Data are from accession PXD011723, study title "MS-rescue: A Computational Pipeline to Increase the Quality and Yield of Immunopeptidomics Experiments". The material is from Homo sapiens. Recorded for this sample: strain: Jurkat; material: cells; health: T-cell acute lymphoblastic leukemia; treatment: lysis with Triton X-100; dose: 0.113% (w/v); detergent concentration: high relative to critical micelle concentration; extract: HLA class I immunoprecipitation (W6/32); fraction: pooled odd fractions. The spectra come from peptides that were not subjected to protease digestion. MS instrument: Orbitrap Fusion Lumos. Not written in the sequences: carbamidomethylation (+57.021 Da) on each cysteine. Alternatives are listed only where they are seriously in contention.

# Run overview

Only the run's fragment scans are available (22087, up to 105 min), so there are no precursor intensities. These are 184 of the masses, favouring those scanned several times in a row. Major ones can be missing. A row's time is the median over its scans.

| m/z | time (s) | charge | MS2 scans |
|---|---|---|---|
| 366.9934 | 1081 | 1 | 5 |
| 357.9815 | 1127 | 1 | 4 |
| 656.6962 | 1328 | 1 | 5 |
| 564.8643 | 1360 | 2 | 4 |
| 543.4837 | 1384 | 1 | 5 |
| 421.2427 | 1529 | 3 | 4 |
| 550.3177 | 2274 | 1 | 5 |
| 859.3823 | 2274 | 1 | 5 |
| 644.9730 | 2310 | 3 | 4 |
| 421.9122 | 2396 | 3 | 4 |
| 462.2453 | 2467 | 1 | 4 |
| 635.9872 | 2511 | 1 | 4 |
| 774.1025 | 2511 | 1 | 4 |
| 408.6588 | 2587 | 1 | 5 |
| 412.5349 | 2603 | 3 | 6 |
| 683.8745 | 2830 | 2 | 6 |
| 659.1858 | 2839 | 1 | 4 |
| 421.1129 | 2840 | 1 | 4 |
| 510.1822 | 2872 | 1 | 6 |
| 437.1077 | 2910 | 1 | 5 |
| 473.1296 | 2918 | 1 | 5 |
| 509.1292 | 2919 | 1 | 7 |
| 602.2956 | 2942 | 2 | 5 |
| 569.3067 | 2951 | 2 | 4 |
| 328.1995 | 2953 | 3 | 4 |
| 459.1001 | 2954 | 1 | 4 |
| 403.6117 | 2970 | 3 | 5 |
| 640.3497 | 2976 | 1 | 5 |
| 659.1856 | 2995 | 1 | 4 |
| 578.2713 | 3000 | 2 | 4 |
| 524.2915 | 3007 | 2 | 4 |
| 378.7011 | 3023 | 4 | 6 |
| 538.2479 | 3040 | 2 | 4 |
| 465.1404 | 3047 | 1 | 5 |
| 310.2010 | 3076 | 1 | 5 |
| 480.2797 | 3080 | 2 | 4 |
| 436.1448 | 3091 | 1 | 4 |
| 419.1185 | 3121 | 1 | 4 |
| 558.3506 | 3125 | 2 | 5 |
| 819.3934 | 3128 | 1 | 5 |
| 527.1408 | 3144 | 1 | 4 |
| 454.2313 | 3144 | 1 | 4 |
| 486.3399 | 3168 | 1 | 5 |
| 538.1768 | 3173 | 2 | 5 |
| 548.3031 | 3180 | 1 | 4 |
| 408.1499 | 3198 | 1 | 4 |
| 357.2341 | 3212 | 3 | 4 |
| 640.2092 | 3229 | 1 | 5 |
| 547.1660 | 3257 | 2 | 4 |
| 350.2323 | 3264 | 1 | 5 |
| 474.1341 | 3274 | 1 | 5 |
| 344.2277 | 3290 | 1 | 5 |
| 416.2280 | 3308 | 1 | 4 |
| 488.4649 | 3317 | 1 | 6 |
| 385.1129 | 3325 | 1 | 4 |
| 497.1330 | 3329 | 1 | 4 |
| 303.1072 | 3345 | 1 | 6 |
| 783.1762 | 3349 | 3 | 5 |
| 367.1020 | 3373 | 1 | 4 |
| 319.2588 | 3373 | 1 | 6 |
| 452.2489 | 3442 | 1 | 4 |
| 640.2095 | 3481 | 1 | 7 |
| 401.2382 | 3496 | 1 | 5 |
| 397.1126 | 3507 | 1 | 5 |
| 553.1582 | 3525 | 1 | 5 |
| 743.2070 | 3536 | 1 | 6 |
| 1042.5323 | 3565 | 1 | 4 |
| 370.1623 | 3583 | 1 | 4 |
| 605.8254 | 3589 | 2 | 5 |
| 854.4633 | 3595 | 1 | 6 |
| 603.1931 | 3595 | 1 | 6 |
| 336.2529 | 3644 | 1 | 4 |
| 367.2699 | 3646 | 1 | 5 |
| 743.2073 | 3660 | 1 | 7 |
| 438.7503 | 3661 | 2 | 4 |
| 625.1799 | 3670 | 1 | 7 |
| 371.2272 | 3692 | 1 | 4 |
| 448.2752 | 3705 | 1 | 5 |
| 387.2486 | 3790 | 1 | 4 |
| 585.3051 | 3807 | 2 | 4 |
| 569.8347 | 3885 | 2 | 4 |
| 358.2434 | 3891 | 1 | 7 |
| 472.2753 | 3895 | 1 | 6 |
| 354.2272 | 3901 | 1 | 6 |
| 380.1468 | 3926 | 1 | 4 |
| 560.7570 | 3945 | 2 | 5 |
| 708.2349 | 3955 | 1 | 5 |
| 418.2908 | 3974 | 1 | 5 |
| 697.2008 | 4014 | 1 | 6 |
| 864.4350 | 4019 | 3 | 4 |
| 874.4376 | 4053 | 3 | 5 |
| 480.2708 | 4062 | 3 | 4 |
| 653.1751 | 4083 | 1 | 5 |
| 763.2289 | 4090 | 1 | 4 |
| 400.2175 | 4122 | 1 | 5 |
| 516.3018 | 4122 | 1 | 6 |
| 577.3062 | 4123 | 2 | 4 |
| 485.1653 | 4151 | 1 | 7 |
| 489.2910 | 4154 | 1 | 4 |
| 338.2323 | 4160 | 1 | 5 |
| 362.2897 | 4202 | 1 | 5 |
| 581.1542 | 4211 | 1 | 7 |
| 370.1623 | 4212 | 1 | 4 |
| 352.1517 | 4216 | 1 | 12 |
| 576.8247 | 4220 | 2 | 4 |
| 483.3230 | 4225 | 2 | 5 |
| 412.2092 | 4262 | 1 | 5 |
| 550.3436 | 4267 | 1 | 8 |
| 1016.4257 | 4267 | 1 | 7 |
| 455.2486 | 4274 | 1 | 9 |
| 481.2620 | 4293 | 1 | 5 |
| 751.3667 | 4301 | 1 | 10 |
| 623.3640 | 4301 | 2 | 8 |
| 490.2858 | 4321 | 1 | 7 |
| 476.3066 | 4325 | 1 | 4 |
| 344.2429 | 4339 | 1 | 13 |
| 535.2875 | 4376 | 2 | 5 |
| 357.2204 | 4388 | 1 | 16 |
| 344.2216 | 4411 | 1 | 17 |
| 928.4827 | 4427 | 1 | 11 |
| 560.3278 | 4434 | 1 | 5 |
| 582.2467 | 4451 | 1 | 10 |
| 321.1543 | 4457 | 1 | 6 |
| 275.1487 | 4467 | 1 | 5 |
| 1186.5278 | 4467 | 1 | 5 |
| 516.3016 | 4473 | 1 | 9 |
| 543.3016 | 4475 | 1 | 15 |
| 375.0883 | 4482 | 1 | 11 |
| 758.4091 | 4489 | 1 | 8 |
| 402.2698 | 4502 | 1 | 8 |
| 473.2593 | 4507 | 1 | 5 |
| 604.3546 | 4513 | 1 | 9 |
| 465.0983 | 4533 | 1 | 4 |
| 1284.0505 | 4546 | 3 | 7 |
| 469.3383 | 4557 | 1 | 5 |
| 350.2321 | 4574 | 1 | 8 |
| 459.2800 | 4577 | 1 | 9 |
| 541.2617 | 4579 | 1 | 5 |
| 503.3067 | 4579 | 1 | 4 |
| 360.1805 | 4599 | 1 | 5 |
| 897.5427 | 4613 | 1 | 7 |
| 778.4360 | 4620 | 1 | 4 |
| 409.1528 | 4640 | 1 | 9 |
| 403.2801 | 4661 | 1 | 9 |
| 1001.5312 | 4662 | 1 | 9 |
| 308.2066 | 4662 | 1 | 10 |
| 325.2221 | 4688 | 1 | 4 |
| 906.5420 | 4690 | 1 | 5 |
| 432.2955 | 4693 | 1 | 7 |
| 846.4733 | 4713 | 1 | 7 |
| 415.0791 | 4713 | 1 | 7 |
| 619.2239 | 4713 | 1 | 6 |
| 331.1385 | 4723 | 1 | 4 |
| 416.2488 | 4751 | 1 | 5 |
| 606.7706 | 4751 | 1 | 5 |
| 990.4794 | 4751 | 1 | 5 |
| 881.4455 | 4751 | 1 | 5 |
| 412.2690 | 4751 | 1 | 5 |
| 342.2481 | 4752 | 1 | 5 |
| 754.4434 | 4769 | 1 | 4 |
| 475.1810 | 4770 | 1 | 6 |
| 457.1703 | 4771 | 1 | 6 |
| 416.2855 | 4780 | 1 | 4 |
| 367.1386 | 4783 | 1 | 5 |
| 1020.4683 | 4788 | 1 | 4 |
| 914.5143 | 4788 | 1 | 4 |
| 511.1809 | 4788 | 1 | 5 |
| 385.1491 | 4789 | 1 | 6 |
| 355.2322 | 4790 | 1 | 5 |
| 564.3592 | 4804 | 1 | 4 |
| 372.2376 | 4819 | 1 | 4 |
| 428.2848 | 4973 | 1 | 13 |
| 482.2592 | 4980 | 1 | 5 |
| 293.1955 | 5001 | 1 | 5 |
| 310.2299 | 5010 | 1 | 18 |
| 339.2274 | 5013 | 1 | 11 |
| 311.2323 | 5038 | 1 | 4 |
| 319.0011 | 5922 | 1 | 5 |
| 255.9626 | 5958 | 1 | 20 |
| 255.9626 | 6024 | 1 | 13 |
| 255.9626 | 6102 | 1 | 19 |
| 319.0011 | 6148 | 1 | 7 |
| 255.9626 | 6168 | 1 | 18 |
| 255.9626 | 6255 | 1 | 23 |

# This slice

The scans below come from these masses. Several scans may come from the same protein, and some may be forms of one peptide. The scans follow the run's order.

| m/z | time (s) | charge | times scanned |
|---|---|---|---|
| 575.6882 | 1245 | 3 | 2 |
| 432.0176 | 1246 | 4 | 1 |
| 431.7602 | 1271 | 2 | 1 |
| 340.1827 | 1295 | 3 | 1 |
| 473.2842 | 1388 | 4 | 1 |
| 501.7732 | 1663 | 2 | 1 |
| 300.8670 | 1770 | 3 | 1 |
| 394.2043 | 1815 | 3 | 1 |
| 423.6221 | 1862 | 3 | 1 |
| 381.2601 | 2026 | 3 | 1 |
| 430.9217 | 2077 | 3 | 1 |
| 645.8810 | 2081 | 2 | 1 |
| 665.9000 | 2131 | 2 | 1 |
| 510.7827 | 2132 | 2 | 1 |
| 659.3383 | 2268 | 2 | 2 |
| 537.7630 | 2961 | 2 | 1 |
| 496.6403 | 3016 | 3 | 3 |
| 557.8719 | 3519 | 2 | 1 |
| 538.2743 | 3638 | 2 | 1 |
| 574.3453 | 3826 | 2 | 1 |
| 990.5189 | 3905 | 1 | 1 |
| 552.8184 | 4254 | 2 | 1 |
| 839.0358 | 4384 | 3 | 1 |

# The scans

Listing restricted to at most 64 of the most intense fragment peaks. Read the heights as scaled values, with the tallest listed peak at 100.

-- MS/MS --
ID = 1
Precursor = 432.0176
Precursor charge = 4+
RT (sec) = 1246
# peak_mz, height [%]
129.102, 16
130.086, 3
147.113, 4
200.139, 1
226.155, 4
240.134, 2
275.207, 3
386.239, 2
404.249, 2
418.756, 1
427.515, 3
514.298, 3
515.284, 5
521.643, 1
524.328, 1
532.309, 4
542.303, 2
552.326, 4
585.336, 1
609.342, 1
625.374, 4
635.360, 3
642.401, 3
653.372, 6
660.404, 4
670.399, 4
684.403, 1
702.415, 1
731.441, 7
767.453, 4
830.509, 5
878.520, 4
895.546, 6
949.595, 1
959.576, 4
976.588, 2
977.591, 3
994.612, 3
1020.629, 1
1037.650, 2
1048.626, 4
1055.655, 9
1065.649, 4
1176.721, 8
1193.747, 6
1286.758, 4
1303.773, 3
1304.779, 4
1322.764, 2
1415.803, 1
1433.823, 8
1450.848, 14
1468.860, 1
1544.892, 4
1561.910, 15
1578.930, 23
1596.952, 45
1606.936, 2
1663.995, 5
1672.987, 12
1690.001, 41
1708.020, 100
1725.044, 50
Putative peptide: KVRGQTPKVAKQEKK (99%)
Fragment matches:
m/z 129.102: y1-H2O
m/z 130.086: y1-NH3
m/z 147.113: y1
m/z 200.139: int AK
m/z 226.155: int PK
m/z 275.207: y2
m/z 386.239: y10^3+
m/z 404.249: y3
m/z 427.515: precursor-H2O^4+
m/z 514.298: y4-H2O
m/z 515.284: y4-NH3
m/z 524.328: b10-H2O^2+
m/z 532.309: y4
m/z 552.326: b5-NH3
m/z 642.401: a6
m/z 653.372: b6-NH3
m/z 660.404: y5
m/z 670.399: b6
m/z 731.441: y6
m/z 767.453: b7
m/z 830.509: y7
m/z 878.520: b8-NH3
m/z 895.546: b8
m/z 977.591: b9-NH3
m/z 994.612: b9
m/z 1037.650: y9-H2O
m/z 1048.626: b10-NH3
m/z 1055.655: y9
m/z 1065.649: b10
m/z 1176.721: b11-NH3
m/z 1193.747: b11
m/z 1304.779: b12-NH3
m/z 1433.823: b13-NH3
m/z 1450.848: b13
m/z 1561.910: b14-NH3
m/z 1578.930: b14
m/z 1596.952: y14
m/z 1725.044: precursor

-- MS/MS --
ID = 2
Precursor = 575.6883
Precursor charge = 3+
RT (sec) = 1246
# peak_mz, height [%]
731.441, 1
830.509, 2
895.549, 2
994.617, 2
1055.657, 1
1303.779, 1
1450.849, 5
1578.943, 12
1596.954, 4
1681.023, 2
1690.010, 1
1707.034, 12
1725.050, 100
Same neutral mass as scan 1, in a different charge state and at about the same time. Shared peaks include scan 1's b8, b9, b13, b14, y6, y7, y9 and y14.
Putative peptide: KVRGQTPKVAKQEKK (90%)
Fragment matches:
m/z 731.441: y6
m/z 830.509: y7
m/z 895.549: b8
m/z 994.617: b9
m/z 1055.657: y9
m/z 1450.849: b13
m/z 1578.943: b14
m/z 1596.954: y14
m/z 1725.050: precursor

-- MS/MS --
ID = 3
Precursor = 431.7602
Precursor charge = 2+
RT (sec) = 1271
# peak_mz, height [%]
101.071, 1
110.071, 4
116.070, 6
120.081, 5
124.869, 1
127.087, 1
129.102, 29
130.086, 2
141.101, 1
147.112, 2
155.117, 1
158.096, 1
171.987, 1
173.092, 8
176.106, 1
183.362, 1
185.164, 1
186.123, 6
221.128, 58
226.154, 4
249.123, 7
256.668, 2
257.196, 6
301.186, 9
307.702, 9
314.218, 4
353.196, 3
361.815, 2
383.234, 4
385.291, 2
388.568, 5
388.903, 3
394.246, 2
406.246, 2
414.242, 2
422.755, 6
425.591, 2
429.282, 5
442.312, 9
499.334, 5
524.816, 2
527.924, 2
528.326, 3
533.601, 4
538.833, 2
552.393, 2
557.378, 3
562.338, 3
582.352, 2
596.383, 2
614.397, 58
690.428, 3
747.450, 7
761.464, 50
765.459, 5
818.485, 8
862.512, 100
Putative peptide: TFGKKKGP (99%)
Fragment matches:
m/z 116.070: y1
m/z 120.081: F immonium
m/z 173.092: y2
m/z 186.123: int GK
m/z 221.128: a2
m/z 249.123: b2
m/z 257.196: int KK
m/z 301.186: y3
m/z 307.702: y6^2+
m/z 314.218: int GKK
m/z 385.291: int KKK
m/z 422.755: precursor-H2O^2+
m/z 429.282: y4
m/z 442.312: int GKKK
m/z 557.378: y5
m/z 562.338: b5
m/z 614.397: y6
m/z 690.428: b6
m/z 747.450: b7
m/z 761.464: y7
m/z 862.512: precursor

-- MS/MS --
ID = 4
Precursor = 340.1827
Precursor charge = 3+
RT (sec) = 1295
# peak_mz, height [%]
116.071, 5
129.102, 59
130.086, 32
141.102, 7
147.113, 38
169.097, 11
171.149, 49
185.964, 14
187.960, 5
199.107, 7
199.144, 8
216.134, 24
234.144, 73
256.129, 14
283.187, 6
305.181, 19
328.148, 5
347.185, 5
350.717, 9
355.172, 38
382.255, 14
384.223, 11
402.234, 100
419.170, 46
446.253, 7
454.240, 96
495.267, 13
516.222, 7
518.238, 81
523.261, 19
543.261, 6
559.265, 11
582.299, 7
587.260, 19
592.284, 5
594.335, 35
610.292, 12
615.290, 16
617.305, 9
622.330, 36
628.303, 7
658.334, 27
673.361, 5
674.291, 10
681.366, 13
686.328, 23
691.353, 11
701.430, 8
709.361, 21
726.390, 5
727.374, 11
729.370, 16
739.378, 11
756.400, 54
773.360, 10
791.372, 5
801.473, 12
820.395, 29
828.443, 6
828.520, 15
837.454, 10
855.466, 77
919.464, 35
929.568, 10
Putative peptide: VVM[Oxidation]RDPASK (99%)
Fragment matches:
m/z 129.102: y1-H2O
m/z 130.086: y1-NH3
m/z 147.113: y1
m/z 171.149: a2
m/z 199.144: b2
m/z 216.134: y2-H2O
m/z 234.144: y2
m/z 256.129: int PAS
m/z 305.181: y3
m/z 384.223: y4-H2O
m/z 402.234: y4
m/z 419.170: int M[Oxidation]RD
m/z 516.222: int M[Oxidation]RDP
m/z 518.238: int VM[Oxidation]RD
m/z 617.305: b5
m/z 673.361: y6
m/z 756.400: y7-CH4SO
m/z 820.395: y7
m/z 855.466: y8-CH4SO
m/z 919.464: y8

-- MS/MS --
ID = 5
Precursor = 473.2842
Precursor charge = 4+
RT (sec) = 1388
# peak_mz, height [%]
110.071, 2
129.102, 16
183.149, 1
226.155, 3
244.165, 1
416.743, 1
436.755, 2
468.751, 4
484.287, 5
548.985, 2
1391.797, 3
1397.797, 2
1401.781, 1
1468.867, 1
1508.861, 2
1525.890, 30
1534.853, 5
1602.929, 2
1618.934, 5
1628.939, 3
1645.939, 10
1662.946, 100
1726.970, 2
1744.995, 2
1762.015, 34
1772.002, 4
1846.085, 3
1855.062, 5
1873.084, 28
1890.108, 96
Putative peptide: KVHGSLARAGKVRGQTPK (90%)
Fragment matches:
m/z 110.071: H immonium
m/z 129.102: y1-H2O
m/z 226.155: y2-H2O
m/z 244.165: y2
m/z 416.743: b8-NH3^2+
m/z 1468.867: y14
m/z 1508.861: y15-NH3
m/z 1525.890: y15
m/z 1628.939: b16-H2O
m/z 1662.946: y16
m/z 1726.970: b17-NH3
m/z 1744.995: y17-NH3
m/z 1762.015: y17
m/z 1890.108: precursor

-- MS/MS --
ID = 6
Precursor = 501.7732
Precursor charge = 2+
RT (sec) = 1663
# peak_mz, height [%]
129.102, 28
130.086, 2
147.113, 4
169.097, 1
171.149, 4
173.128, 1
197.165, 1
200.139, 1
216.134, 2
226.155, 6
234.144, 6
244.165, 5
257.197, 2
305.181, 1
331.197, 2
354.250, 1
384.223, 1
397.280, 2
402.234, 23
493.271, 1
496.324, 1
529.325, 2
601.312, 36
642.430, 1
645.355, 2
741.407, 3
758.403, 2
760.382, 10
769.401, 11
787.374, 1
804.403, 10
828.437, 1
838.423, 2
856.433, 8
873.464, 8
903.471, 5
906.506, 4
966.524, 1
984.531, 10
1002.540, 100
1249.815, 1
Relative to scan 4, the neutral mass is about 15.99 Da lighter. Recurring here: scan 4's y1, y2, y3 and y4. Moved by the same mass: that scan's b5 to 601.312, y7 to 804.403, y8 to 903.471.
Putative peptide: VVMRDPASK (99%)
Fragment matches:
m/z 129.102: y1-H2O
m/z 130.086: y1-NH3
m/z 147.113: y1
m/z 171.149: a2
m/z 216.134: y2-H2O
m/z 234.144: y2
m/z 305.181: y3
m/z 384.223: y4-H2O
m/z 402.234: y4
m/z 601.312: b5
m/z 741.407: a7
m/z 769.401: b7
m/z 787.374: y7-NH3
m/z 804.403: y7
m/z 828.437: a8
m/z 838.423: b8-H2O
m/z 856.433: b8
m/z 903.471: y8
m/z 1002.540: precursor

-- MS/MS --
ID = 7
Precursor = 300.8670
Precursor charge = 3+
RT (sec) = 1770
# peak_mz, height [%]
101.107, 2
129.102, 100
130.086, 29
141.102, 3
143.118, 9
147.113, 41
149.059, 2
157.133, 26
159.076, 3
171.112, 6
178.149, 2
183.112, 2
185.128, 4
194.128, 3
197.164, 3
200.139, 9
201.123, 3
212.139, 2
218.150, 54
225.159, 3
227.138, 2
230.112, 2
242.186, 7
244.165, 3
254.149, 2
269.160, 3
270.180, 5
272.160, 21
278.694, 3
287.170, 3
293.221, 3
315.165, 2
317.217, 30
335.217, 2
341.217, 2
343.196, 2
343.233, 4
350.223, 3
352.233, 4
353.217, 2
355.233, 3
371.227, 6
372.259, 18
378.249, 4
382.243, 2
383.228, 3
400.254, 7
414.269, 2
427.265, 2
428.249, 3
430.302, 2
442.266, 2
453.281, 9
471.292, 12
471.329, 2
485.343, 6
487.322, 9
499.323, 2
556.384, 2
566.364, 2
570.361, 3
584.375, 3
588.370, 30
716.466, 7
Putative peptide: ALKTGIVAK (99%)
Fragment matches:
m/z 101.107: K immonium
m/z 129.102: y1-H2O
m/z 130.086: y1-NH3
m/z 143.118: int GI-CO
m/z 147.113: y1
m/z 157.133: a2
m/z 159.076: int TG
m/z 171.112: int GI
m/z 185.128: b2
m/z 200.139: y2-H2O
m/z 201.123: y2-NH3
m/z 218.150: y2
m/z 242.186: int LK
m/z 244.165: y5^2+
m/z 254.149: int TGI-H2O
m/z 269.160: int KTG-H2O
m/z 270.180: int GIV
m/z 272.160: int TGI
m/z 287.170: int KTG
m/z 317.217: y3
m/z 341.217: int GIVA
m/z 343.233: int LKT
m/z 350.223: y7-NH3^2+
m/z 371.227: int TGIV
m/z 400.254: int LKTG
m/z 414.269: b4
m/z 430.302: y4
m/z 453.281: b5-H2O
m/z 471.292: b5
m/z 487.322: y5
m/z 556.384: a6
m/z 566.364: b6-H2O
m/z 570.361: y6-H2O
m/z 584.375: b6
m/z 588.370: y6
m/z 716.466: y7

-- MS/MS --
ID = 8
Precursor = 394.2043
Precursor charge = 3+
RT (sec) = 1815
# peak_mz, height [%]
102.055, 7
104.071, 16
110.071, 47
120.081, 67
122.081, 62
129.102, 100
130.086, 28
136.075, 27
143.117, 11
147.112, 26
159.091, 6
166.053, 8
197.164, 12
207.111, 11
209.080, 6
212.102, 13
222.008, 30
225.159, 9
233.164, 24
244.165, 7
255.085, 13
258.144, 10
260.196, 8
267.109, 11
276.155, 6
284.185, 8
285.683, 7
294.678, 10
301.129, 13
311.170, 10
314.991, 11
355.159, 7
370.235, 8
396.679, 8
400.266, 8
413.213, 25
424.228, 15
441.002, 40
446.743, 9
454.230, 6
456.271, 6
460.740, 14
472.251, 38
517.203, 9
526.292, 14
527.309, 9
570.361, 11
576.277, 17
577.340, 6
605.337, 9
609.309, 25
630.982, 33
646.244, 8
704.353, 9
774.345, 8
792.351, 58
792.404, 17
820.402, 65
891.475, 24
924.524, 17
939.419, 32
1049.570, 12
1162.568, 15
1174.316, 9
Putative peptide: KLFSEYHEK (99%)
Fragment matches:
m/z 102.055: E immonium
m/z 110.071: H immonium
m/z 120.081: F immonium
m/z 129.102: y1-H2O
m/z 130.086: y1-NH3
m/z 136.075: Y immonium
m/z 147.112: y1
m/z 207.111: y3^2+
m/z 225.159: b2-NH3
m/z 258.144: y2-H2O
m/z 276.155: y2
m/z 396.679: y6^2+
m/z 413.213: y3
m/z 517.203: int SEYH
m/z 576.277: y4
m/z 774.345: y6-H2O
m/z 792.351: y6
m/z 939.419: y7

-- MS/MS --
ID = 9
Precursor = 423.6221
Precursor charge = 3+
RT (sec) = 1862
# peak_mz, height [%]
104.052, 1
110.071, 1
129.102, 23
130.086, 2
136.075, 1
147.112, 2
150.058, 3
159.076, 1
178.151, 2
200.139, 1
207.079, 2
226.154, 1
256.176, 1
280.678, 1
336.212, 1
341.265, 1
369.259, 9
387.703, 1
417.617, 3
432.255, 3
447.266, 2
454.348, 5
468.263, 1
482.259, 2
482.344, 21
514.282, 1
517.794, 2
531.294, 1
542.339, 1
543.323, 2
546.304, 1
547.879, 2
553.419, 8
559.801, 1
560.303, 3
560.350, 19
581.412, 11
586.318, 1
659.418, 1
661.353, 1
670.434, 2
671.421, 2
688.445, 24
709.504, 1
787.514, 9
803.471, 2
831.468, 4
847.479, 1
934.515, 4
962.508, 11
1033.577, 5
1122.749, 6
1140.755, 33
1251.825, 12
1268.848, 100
Putative peptide: RVLLVKIRSGK (99%)
Fragment matches:
m/z 129.102: y1-H2O
m/z 130.086: y1-NH3
m/z 147.112: y1
m/z 256.176: b2
m/z 280.678: y5^2+
m/z 336.212: y6-NH3^2+
m/z 341.265: a3
m/z 369.259: b3
m/z 417.617: precursor-H2O^3+
m/z 447.266: y4
m/z 454.348: a4
m/z 482.344: b4
m/z 542.339: y5-H2O
m/z 543.323: y5-NH3
m/z 553.419: a5
m/z 560.350: y5
m/z 581.412: b5
m/z 670.434: y6-H2O
m/z 671.421: y6-NH3
m/z 688.445: y6
m/z 709.504: b6
m/z 787.514: y7
m/z 1122.749: b10
m/z 1268.848: precursor

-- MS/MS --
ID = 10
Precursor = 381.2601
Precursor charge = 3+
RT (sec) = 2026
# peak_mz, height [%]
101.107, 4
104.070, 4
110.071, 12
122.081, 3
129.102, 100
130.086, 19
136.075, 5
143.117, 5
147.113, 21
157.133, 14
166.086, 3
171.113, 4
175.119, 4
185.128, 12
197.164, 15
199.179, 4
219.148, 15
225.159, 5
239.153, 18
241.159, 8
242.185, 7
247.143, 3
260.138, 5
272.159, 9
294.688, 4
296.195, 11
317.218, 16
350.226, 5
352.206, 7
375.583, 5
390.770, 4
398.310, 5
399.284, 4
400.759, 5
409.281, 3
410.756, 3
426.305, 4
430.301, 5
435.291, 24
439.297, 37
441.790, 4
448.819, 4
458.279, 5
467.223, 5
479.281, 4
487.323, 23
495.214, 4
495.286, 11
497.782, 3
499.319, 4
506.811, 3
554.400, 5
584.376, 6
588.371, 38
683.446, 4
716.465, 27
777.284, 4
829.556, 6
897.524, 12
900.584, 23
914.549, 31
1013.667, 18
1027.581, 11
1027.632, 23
Compared with scan 7, this peptide measures about 241.18 Da heavier. Shared peaks include that scan's y1, y3, y4, y5, y6 and y7. Shifted by that mass: that scan's b2 to 426.305 (b4 here).
Putative peptide: KLALKTGIVAK (99%)
Fragment matches:
m/z 101.107: a1
m/z 129.102: y1-H2O
m/z 130.086: y1-NH3
m/z 147.113: y1
m/z 225.159: b2-NH3
m/z 242.185: b2
m/z 272.159: int TGI
m/z 294.688: y6^2+
m/z 296.195: b3-NH3
m/z 317.218: y3
m/z 350.226: y7-NH3^2+
m/z 375.583: precursor-NH3^3+
m/z 398.310: a4
m/z 409.281: b4-NH3
m/z 426.305: b4
m/z 430.301: y4
m/z 441.790: y9-H2O^2+
m/z 487.323: y5
m/z 554.400: b5
m/z 588.371: y6
m/z 716.465: y7
m/z 829.556: y8
m/z 900.584: y9
m/z 1013.667: y10

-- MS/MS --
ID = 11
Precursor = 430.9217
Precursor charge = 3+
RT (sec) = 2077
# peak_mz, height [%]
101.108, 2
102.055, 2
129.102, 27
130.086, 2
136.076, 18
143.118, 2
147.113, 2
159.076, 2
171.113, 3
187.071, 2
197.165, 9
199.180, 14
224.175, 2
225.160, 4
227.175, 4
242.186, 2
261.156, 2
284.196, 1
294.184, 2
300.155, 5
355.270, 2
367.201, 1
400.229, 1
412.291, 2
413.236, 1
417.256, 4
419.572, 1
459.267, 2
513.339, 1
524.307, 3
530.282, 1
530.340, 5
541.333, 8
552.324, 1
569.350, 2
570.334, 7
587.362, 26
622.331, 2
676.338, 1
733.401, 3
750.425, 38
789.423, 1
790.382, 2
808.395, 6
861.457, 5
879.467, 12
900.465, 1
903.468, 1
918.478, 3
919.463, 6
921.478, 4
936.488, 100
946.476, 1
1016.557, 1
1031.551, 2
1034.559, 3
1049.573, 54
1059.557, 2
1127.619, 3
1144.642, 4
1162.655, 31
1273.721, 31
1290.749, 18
Putative peptide: KLIGEYGLRNK (99%)
Fragment matches:
m/z 101.108: a1
m/z 102.055: E immonium
m/z 129.102: y1-H2O
m/z 130.086: y1-NH3
m/z 136.076: Y immonium
m/z 143.118: int IG-CO
m/z 147.113: y1
m/z 159.076: int GE-CO
m/z 171.113: int IG
m/z 187.071: int GE
m/z 199.180: int LI-CO
m/z 224.175: b2-H2O
m/z 225.160: b2-NH3
m/z 227.175: int LI
m/z 242.186: b2
m/z 261.156: y2
m/z 284.196: int LIG
m/z 294.184: y5^2+
m/z 300.155: int IGE
m/z 355.270: b3
m/z 367.201: y6-NH3^2+
m/z 400.229: y3-NH3
m/z 412.291: b4
m/z 413.236: int LIGE
m/z 417.256: y3
m/z 513.339: a5
m/z 524.307: b5-NH3
m/z 530.340: y4
m/z 541.333: b5
m/z 570.334: y5-NH3
m/z 587.362: y5
m/z 733.401: y6-NH3
m/z 750.425: y6
m/z 861.457: y7-H2O
m/z 879.467: y7
m/z 918.478: y8-H2O
m/z 919.463: y8-NH3
m/z 936.488: y8
m/z 1049.573: y9
m/z 1127.619: b10-NH3
m/z 1144.642: b10
m/z 1162.655: y10
m/z 1290.749: precursor

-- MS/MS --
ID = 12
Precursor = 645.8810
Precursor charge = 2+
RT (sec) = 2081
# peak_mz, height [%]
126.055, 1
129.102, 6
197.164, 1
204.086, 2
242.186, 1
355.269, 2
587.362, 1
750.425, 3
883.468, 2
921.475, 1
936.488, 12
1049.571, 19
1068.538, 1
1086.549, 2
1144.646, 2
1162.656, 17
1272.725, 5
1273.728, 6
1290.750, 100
The same neutral mass as scan 11, at another charge and at about the same time. The peaks in common include that scan's b2, b3, b10, y5, y6, y8, y9 and y10.
Putative peptide: KLIGEYGLRNK (99%)
Fragment matches:
m/z 129.102: y1-H2O
m/z 242.186: b2
m/z 355.269: b3
m/z 587.362: y5
m/z 750.425: y6
m/z 936.488: y8
m/z 1049.571: y9
m/z 1144.646: b10
m/z 1162.656: y10
m/z 1290.750: precursor

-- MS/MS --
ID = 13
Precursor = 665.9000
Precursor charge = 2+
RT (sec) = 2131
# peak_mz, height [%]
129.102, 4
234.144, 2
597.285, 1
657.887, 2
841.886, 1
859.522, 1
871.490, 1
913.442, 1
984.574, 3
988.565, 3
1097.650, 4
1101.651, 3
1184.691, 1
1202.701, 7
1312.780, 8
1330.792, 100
Putative peptide: KTIEEAKAIISK (99%)
Fragment matches:
m/z 129.102: y1-H2O
m/z 234.144: y2
m/z 859.522: y8
m/z 871.490: b8
m/z 984.574: b9
m/z 988.565: y9
m/z 1097.650: b10
m/z 1101.651: y10
m/z 1184.691: b11
m/z 1202.701: y11
m/z 1330.792: precursor

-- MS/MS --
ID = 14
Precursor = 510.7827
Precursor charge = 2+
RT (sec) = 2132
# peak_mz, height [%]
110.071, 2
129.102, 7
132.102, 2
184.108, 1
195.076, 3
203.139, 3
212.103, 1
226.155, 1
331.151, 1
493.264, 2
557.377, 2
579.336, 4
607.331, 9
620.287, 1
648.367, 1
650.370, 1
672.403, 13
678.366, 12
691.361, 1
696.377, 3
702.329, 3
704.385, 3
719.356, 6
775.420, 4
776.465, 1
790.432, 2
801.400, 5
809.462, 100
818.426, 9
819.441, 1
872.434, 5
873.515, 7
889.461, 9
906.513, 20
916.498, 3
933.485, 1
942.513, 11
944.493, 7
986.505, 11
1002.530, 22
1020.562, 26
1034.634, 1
Putative peptide: NPHDRVVAL (99%)
Fragment matches:
m/z 110.071: H immonium
m/z 132.102: y1
m/z 184.108: a2
m/z 195.076: b2-NH3
m/z 203.139: y2
m/z 212.103: b2
m/z 331.151: b3-H2O
m/z 557.377: y5
m/z 620.287: b5
m/z 672.403: y6
m/z 691.361: a6
m/z 702.329: b6-NH3
m/z 704.385: int PHDRVV
m/z 719.356: b6
m/z 790.432: a7
m/z 801.400: b7-NH3
m/z 809.462: y7
m/z 818.426: b7
m/z 872.434: b8-NH3
m/z 889.461: b8
m/z 906.513: y8
m/z 1020.562: precursor

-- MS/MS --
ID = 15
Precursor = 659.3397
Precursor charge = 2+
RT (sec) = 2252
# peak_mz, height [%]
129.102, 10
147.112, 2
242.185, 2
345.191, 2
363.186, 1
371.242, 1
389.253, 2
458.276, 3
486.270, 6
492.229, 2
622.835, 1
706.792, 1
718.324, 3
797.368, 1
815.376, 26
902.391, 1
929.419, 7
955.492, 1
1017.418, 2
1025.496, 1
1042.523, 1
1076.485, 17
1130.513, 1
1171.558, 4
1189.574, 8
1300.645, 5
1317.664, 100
Putative peptide: KLFNPPEESEK (99%)
Fragment matches:
m/z 129.102: y1-H2O
m/z 147.112: y1
m/z 242.185: b2
m/z 363.186: y3
m/z 371.242: b3-H2O
m/z 389.253: b3
m/z 486.270: b4-NH3
m/z 492.229: y4
m/z 718.324: y6
m/z 797.368: y7-H2O
m/z 815.376: y7
m/z 929.419: y8
m/z 955.492: b8
m/z 1025.496: b9-NH3
m/z 1042.523: b9
m/z 1076.485: y9
m/z 1171.558: b10
m/z 1189.574: y10
m/z 1317.664: precursor

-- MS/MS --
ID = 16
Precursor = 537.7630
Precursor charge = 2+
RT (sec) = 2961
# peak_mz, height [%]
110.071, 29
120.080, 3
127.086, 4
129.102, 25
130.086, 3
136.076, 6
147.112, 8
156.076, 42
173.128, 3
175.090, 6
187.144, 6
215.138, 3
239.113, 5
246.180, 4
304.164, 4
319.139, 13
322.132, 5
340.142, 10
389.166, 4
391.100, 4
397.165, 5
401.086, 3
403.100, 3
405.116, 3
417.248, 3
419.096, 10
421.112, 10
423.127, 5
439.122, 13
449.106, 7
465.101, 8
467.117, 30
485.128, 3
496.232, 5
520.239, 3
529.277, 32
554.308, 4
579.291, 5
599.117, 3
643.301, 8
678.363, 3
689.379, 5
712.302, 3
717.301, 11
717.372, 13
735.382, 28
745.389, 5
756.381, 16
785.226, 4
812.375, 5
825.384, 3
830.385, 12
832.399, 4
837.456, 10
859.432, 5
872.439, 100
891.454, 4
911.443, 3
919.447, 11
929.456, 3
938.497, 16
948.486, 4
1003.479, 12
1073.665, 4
Putative peptide: AMHGVFLYH (99%)
Fragment matches:
m/z 110.071: H immonium
m/z 120.080: F immonium
m/z 136.076: Y immonium
m/z 156.076: y1
m/z 175.090: a2
m/z 304.164: int GVF
m/z 319.139: y2
m/z 322.132: b3-H2O
m/z 340.142: b3
m/z 397.165: b4
m/z 417.248: int GVFL
m/z 496.232: b5
m/z 579.291: y4
m/z 643.301: b6
m/z 678.363: y5
m/z 735.382: y6
m/z 756.381: b7
m/z 872.439: y7
m/z 891.454: a8
m/z 919.447: b8
m/z 1003.479: y8
Further peaks fit a co-eluting peptide: HTMEFALVK, 2+, precursor 538.28. Ions: y1 147.112, b2 239.113, y2 246.180, b6 717.301, b7 830.385, y7 837.456, b8 929.456, y8 938.497

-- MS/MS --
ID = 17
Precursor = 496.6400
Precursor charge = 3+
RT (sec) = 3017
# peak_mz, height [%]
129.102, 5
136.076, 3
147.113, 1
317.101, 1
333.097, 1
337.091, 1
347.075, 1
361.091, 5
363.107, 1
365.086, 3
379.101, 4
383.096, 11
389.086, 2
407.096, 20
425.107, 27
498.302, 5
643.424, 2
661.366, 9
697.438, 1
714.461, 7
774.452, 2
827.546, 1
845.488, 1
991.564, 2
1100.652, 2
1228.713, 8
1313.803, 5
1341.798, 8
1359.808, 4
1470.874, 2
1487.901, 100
Putative peptide: RVLEYLAVRQLK (99%)
Fragment matches:
m/z 129.102: y1-H2O
m/z 136.076: Y immonium
m/z 147.113: y1
m/z 498.302: b4
m/z 643.424: y5
m/z 661.366: b5
m/z 697.438: y6-NH3
m/z 714.461: y6
m/z 774.452: b6
m/z 827.546: y7
m/z 845.488: b7
m/z 1100.652: b9
m/z 1228.713: b10
m/z 1313.803: y11-H2O
m/z 1341.798: b11
m/z 1487.901: precursor

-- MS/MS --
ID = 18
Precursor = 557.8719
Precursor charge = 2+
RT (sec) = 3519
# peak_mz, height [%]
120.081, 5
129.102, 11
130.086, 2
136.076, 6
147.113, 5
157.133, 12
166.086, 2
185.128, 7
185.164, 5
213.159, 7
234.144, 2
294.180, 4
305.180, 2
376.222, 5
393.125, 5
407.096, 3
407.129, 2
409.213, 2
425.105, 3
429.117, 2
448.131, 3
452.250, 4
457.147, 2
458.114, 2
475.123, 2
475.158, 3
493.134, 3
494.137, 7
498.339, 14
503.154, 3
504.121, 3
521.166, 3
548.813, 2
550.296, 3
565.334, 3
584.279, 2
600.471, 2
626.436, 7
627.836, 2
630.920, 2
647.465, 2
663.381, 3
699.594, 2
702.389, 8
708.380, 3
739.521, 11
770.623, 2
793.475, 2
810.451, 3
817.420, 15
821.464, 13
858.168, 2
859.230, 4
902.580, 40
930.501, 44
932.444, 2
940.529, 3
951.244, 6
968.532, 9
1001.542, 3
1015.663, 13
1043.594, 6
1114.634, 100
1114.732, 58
Putative peptide: VLYLKPLRI (99%)
Fragment matches:
m/z 136.076: Y immonium
m/z 185.164: a2
m/z 213.159: b2
m/z 376.222: b3
m/z 498.339: y4
m/z 626.436: y5
m/z 739.521: y6
m/z 902.580: y7
m/z 1015.663: y8
m/z 1114.732: precursor
Further peaks fit a co-eluting peptide: AIIDHIFASK, 2+, precursor 557.82. Ions: y1 147.113, b2 185.128, y2 234.144, y3 305.180, y4 452.250, b5 550.296, y5 565.334, b6 663.381, y6 702.389, b7 810.451, y7 817.420, y8 930.501, y9 1043.594

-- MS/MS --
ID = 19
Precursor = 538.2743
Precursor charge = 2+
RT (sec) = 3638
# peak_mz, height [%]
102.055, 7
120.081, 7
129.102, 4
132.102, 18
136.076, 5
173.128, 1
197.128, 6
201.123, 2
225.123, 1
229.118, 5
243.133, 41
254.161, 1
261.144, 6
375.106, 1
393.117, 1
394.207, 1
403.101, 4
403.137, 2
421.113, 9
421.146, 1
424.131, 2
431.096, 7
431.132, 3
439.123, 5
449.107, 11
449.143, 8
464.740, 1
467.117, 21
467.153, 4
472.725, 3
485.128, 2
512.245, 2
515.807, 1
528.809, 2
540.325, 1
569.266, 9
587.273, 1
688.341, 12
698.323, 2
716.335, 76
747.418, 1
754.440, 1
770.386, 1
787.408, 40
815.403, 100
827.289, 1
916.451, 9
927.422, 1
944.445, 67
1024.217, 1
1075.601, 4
Putative peptide: RPEEGFVEL (99%)
Fragment matches:
m/z 102.055: E immonium
m/z 120.081: F immonium
m/z 132.102: y1
m/z 201.123: int VE-CO
m/z 229.118: int VE
m/z 243.133: y2-H2O
m/z 254.161: b2
m/z 261.144: y2
m/z 472.725: b8^2+
m/z 512.245: b4
m/z 569.266: b5
m/z 688.341: a6
m/z 698.323: b6-H2O
m/z 716.335: b6
m/z 787.408: a7
m/z 815.403: b7
m/z 916.451: a8
m/z 927.422: b8-NH3
m/z 944.445: b8

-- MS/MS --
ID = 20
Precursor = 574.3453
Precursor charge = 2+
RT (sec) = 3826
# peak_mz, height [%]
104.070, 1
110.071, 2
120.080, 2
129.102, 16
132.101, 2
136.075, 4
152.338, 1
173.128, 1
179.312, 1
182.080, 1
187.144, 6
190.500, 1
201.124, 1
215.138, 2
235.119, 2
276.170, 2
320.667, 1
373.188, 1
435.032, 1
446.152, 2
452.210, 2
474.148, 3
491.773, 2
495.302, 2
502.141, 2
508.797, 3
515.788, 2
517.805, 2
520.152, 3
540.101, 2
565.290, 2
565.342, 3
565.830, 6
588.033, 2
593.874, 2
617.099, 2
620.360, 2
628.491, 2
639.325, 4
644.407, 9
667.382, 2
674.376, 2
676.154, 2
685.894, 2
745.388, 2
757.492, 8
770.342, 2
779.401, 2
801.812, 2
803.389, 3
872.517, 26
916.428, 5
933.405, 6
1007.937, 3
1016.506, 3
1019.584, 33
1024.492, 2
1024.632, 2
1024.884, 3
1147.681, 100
Putative peptide: KFDLAARTLL (99%)
Fragment matches:
m/z 120.080: F immonium
m/z 132.101: y1
m/z 276.170: b2
m/z 373.188: b3-H2O
m/z 508.797: b9^2+
m/z 565.342: precursor-H2O^2+
m/z 565.830: precursor-NH3^2+
m/z 644.407: y6
m/z 757.492: y7
m/z 872.517: y8
m/z 1019.584: y9
m/z 1147.681: precursor

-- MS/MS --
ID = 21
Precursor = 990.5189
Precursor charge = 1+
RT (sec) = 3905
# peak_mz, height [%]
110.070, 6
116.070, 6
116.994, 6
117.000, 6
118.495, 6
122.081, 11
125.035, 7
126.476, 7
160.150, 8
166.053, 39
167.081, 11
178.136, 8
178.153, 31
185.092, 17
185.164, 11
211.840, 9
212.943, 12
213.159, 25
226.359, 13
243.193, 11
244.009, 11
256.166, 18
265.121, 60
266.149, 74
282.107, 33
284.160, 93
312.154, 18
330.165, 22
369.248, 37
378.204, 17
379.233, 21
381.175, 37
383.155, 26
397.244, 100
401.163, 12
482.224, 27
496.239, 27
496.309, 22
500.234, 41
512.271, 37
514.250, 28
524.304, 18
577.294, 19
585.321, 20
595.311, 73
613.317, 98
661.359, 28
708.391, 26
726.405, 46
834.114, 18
Putative peptide: ITDPSVIVM[Oxidation] (99%)
Fragment matches:
m/z 166.053: y1
m/z 265.121: y2
m/z 266.149: int PSV-H2O
m/z 284.160: int PSV
m/z 330.165: b3
m/z 378.204: y3
m/z 397.244: int PSVI
m/z 401.163: int TDPS
m/z 496.239: b5-H2O
m/z 496.309: int PSVIV
m/z 514.250: b5
m/z 585.321: a6
m/z 595.311: b6-H2O
m/z 613.317: b6
m/z 661.359: y6
m/z 708.391: b7-H2O
m/z 726.405: b7

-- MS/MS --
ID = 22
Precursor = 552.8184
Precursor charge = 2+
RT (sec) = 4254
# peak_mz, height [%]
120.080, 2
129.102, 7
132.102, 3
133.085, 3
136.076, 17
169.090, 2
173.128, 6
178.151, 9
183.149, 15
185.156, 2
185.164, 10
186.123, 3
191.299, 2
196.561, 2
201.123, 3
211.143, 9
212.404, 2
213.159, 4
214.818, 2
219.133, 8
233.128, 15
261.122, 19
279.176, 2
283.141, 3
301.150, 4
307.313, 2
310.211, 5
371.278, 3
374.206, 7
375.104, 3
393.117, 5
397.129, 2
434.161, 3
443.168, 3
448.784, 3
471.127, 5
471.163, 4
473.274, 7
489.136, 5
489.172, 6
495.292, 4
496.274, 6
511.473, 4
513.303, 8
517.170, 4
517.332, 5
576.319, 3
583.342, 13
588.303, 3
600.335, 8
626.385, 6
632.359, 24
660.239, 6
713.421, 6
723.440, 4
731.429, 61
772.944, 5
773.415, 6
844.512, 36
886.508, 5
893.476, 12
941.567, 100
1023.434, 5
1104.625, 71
Putative peptide: YPIVDGKLSI (99%)
Fragment matches:
m/z 132.102: y1
m/z 136.076: Y immonium
m/z 183.149: int PI-CO
m/z 185.164: int IV-CO
m/z 186.123: int GK
m/z 201.123: y2-H2O
m/z 211.143: int PI
m/z 213.159: int IV
m/z 219.133: y2
m/z 233.128: a2
m/z 261.122: b2
m/z 301.150: int DGK
m/z 310.211: int PIV
m/z 374.206: b3
m/z 473.274: b4
m/z 517.332: y5
m/z 588.303: b5
m/z 632.359: y6
m/z 713.421: y7-H2O
m/z 731.429: y7
m/z 773.415: b7
m/z 844.512: y8
m/z 886.508: b8
m/z 941.567: y9
m/z 1104.625: precursor

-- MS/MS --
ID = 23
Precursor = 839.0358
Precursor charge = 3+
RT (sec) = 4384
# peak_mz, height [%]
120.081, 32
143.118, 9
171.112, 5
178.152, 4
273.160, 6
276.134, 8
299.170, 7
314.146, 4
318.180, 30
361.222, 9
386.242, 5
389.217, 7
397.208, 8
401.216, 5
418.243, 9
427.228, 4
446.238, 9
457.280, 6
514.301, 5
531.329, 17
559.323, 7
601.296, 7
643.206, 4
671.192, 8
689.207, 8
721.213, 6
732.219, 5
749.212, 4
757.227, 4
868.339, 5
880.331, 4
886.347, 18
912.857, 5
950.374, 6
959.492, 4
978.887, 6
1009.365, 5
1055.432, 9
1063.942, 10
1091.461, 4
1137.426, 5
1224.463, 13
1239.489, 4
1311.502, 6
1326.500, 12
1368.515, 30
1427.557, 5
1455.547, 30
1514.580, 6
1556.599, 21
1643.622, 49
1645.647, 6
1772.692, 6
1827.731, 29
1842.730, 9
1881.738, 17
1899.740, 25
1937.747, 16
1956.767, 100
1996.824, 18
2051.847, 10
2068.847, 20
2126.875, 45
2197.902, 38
Putative peptide: no peptide assigned

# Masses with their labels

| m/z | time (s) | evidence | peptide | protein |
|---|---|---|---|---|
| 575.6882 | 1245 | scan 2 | KVRGQTPKVAKQEKK | FAU |
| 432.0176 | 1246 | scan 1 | KVRGQTPKVAKQEKK | FAU |
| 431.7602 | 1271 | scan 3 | TFGKKKGP | FAU |
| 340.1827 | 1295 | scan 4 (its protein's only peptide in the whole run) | VVM[Oxidation]RDPASK | HNRNPA2B1 (rests on one peptide) |
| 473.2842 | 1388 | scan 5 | KVHGSLARAGKVRGQTPK | FAU |
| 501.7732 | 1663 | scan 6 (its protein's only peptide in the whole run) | VVMRDPASK | HNRNPA2B1 (rests on one peptide) |
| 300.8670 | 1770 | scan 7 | ALKTGIVAK | TRIR |
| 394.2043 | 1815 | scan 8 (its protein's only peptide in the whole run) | KLFSEYHEK | HDHD5 (rests on one peptide) |
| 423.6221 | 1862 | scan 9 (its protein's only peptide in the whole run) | RVLLVKIRSGK | HK1 (rests on one peptide) |
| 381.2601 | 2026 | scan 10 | KLALKTGIVAK | TRIR |
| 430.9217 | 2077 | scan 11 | KLIGEYGLRNK | RPS9 |
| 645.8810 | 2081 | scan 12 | KLIGEYGLRNK | RPS9 |
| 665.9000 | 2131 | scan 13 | KTIEEAKAIISK | CFAP298 |
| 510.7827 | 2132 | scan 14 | NPHDRVVAL | HERC1 |
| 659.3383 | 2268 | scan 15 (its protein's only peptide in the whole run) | KLFNPPEESEK | CMC2 (rests on one peptide) |
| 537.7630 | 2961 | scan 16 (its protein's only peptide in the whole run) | AMHGVFLYH | MTR (rests on one peptide) |
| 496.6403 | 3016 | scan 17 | RVLEYLAVRQLK | LONP2 |
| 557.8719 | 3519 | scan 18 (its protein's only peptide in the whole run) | VLYLKPLRI | DNAH17 (rests on one peptide) |
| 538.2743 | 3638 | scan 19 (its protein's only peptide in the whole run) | RPEEGFVEL | TSEN54 (rests on one peptide) |
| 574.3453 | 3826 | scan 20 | KFDLAARTLL | HERC1 |
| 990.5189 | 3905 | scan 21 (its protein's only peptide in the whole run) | ITDPSVIVM[Oxidation] | OSBPL8 (rests on one peptide) |
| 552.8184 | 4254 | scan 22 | YPIVDGKLSI | HMGCS1 (or a close relative) |
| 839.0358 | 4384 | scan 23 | no label | - |

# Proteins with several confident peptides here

- Scans 1, 2, 3 and 5: 3 peptides of Ubiquitin-like FUBI-ribosomal protein eS30 fusion protein (FAU, P62861). These scans cover residues 75-99 and 122-129 of its 133 residues.
- Scans 7 and 10: 2 peptides of Telomerase RNA component interacting RNase (TRIR, Q9BQ61). These scans cover residues 124-134 of its 176 residues.
- Scans 14 and 20: 2 peptides of Probable E3 ubiquitin-protein ligase HERC1 (HERC1, Q15751). These scans cover residues 2881-2890 and 3166-3174 of its 4861 residues.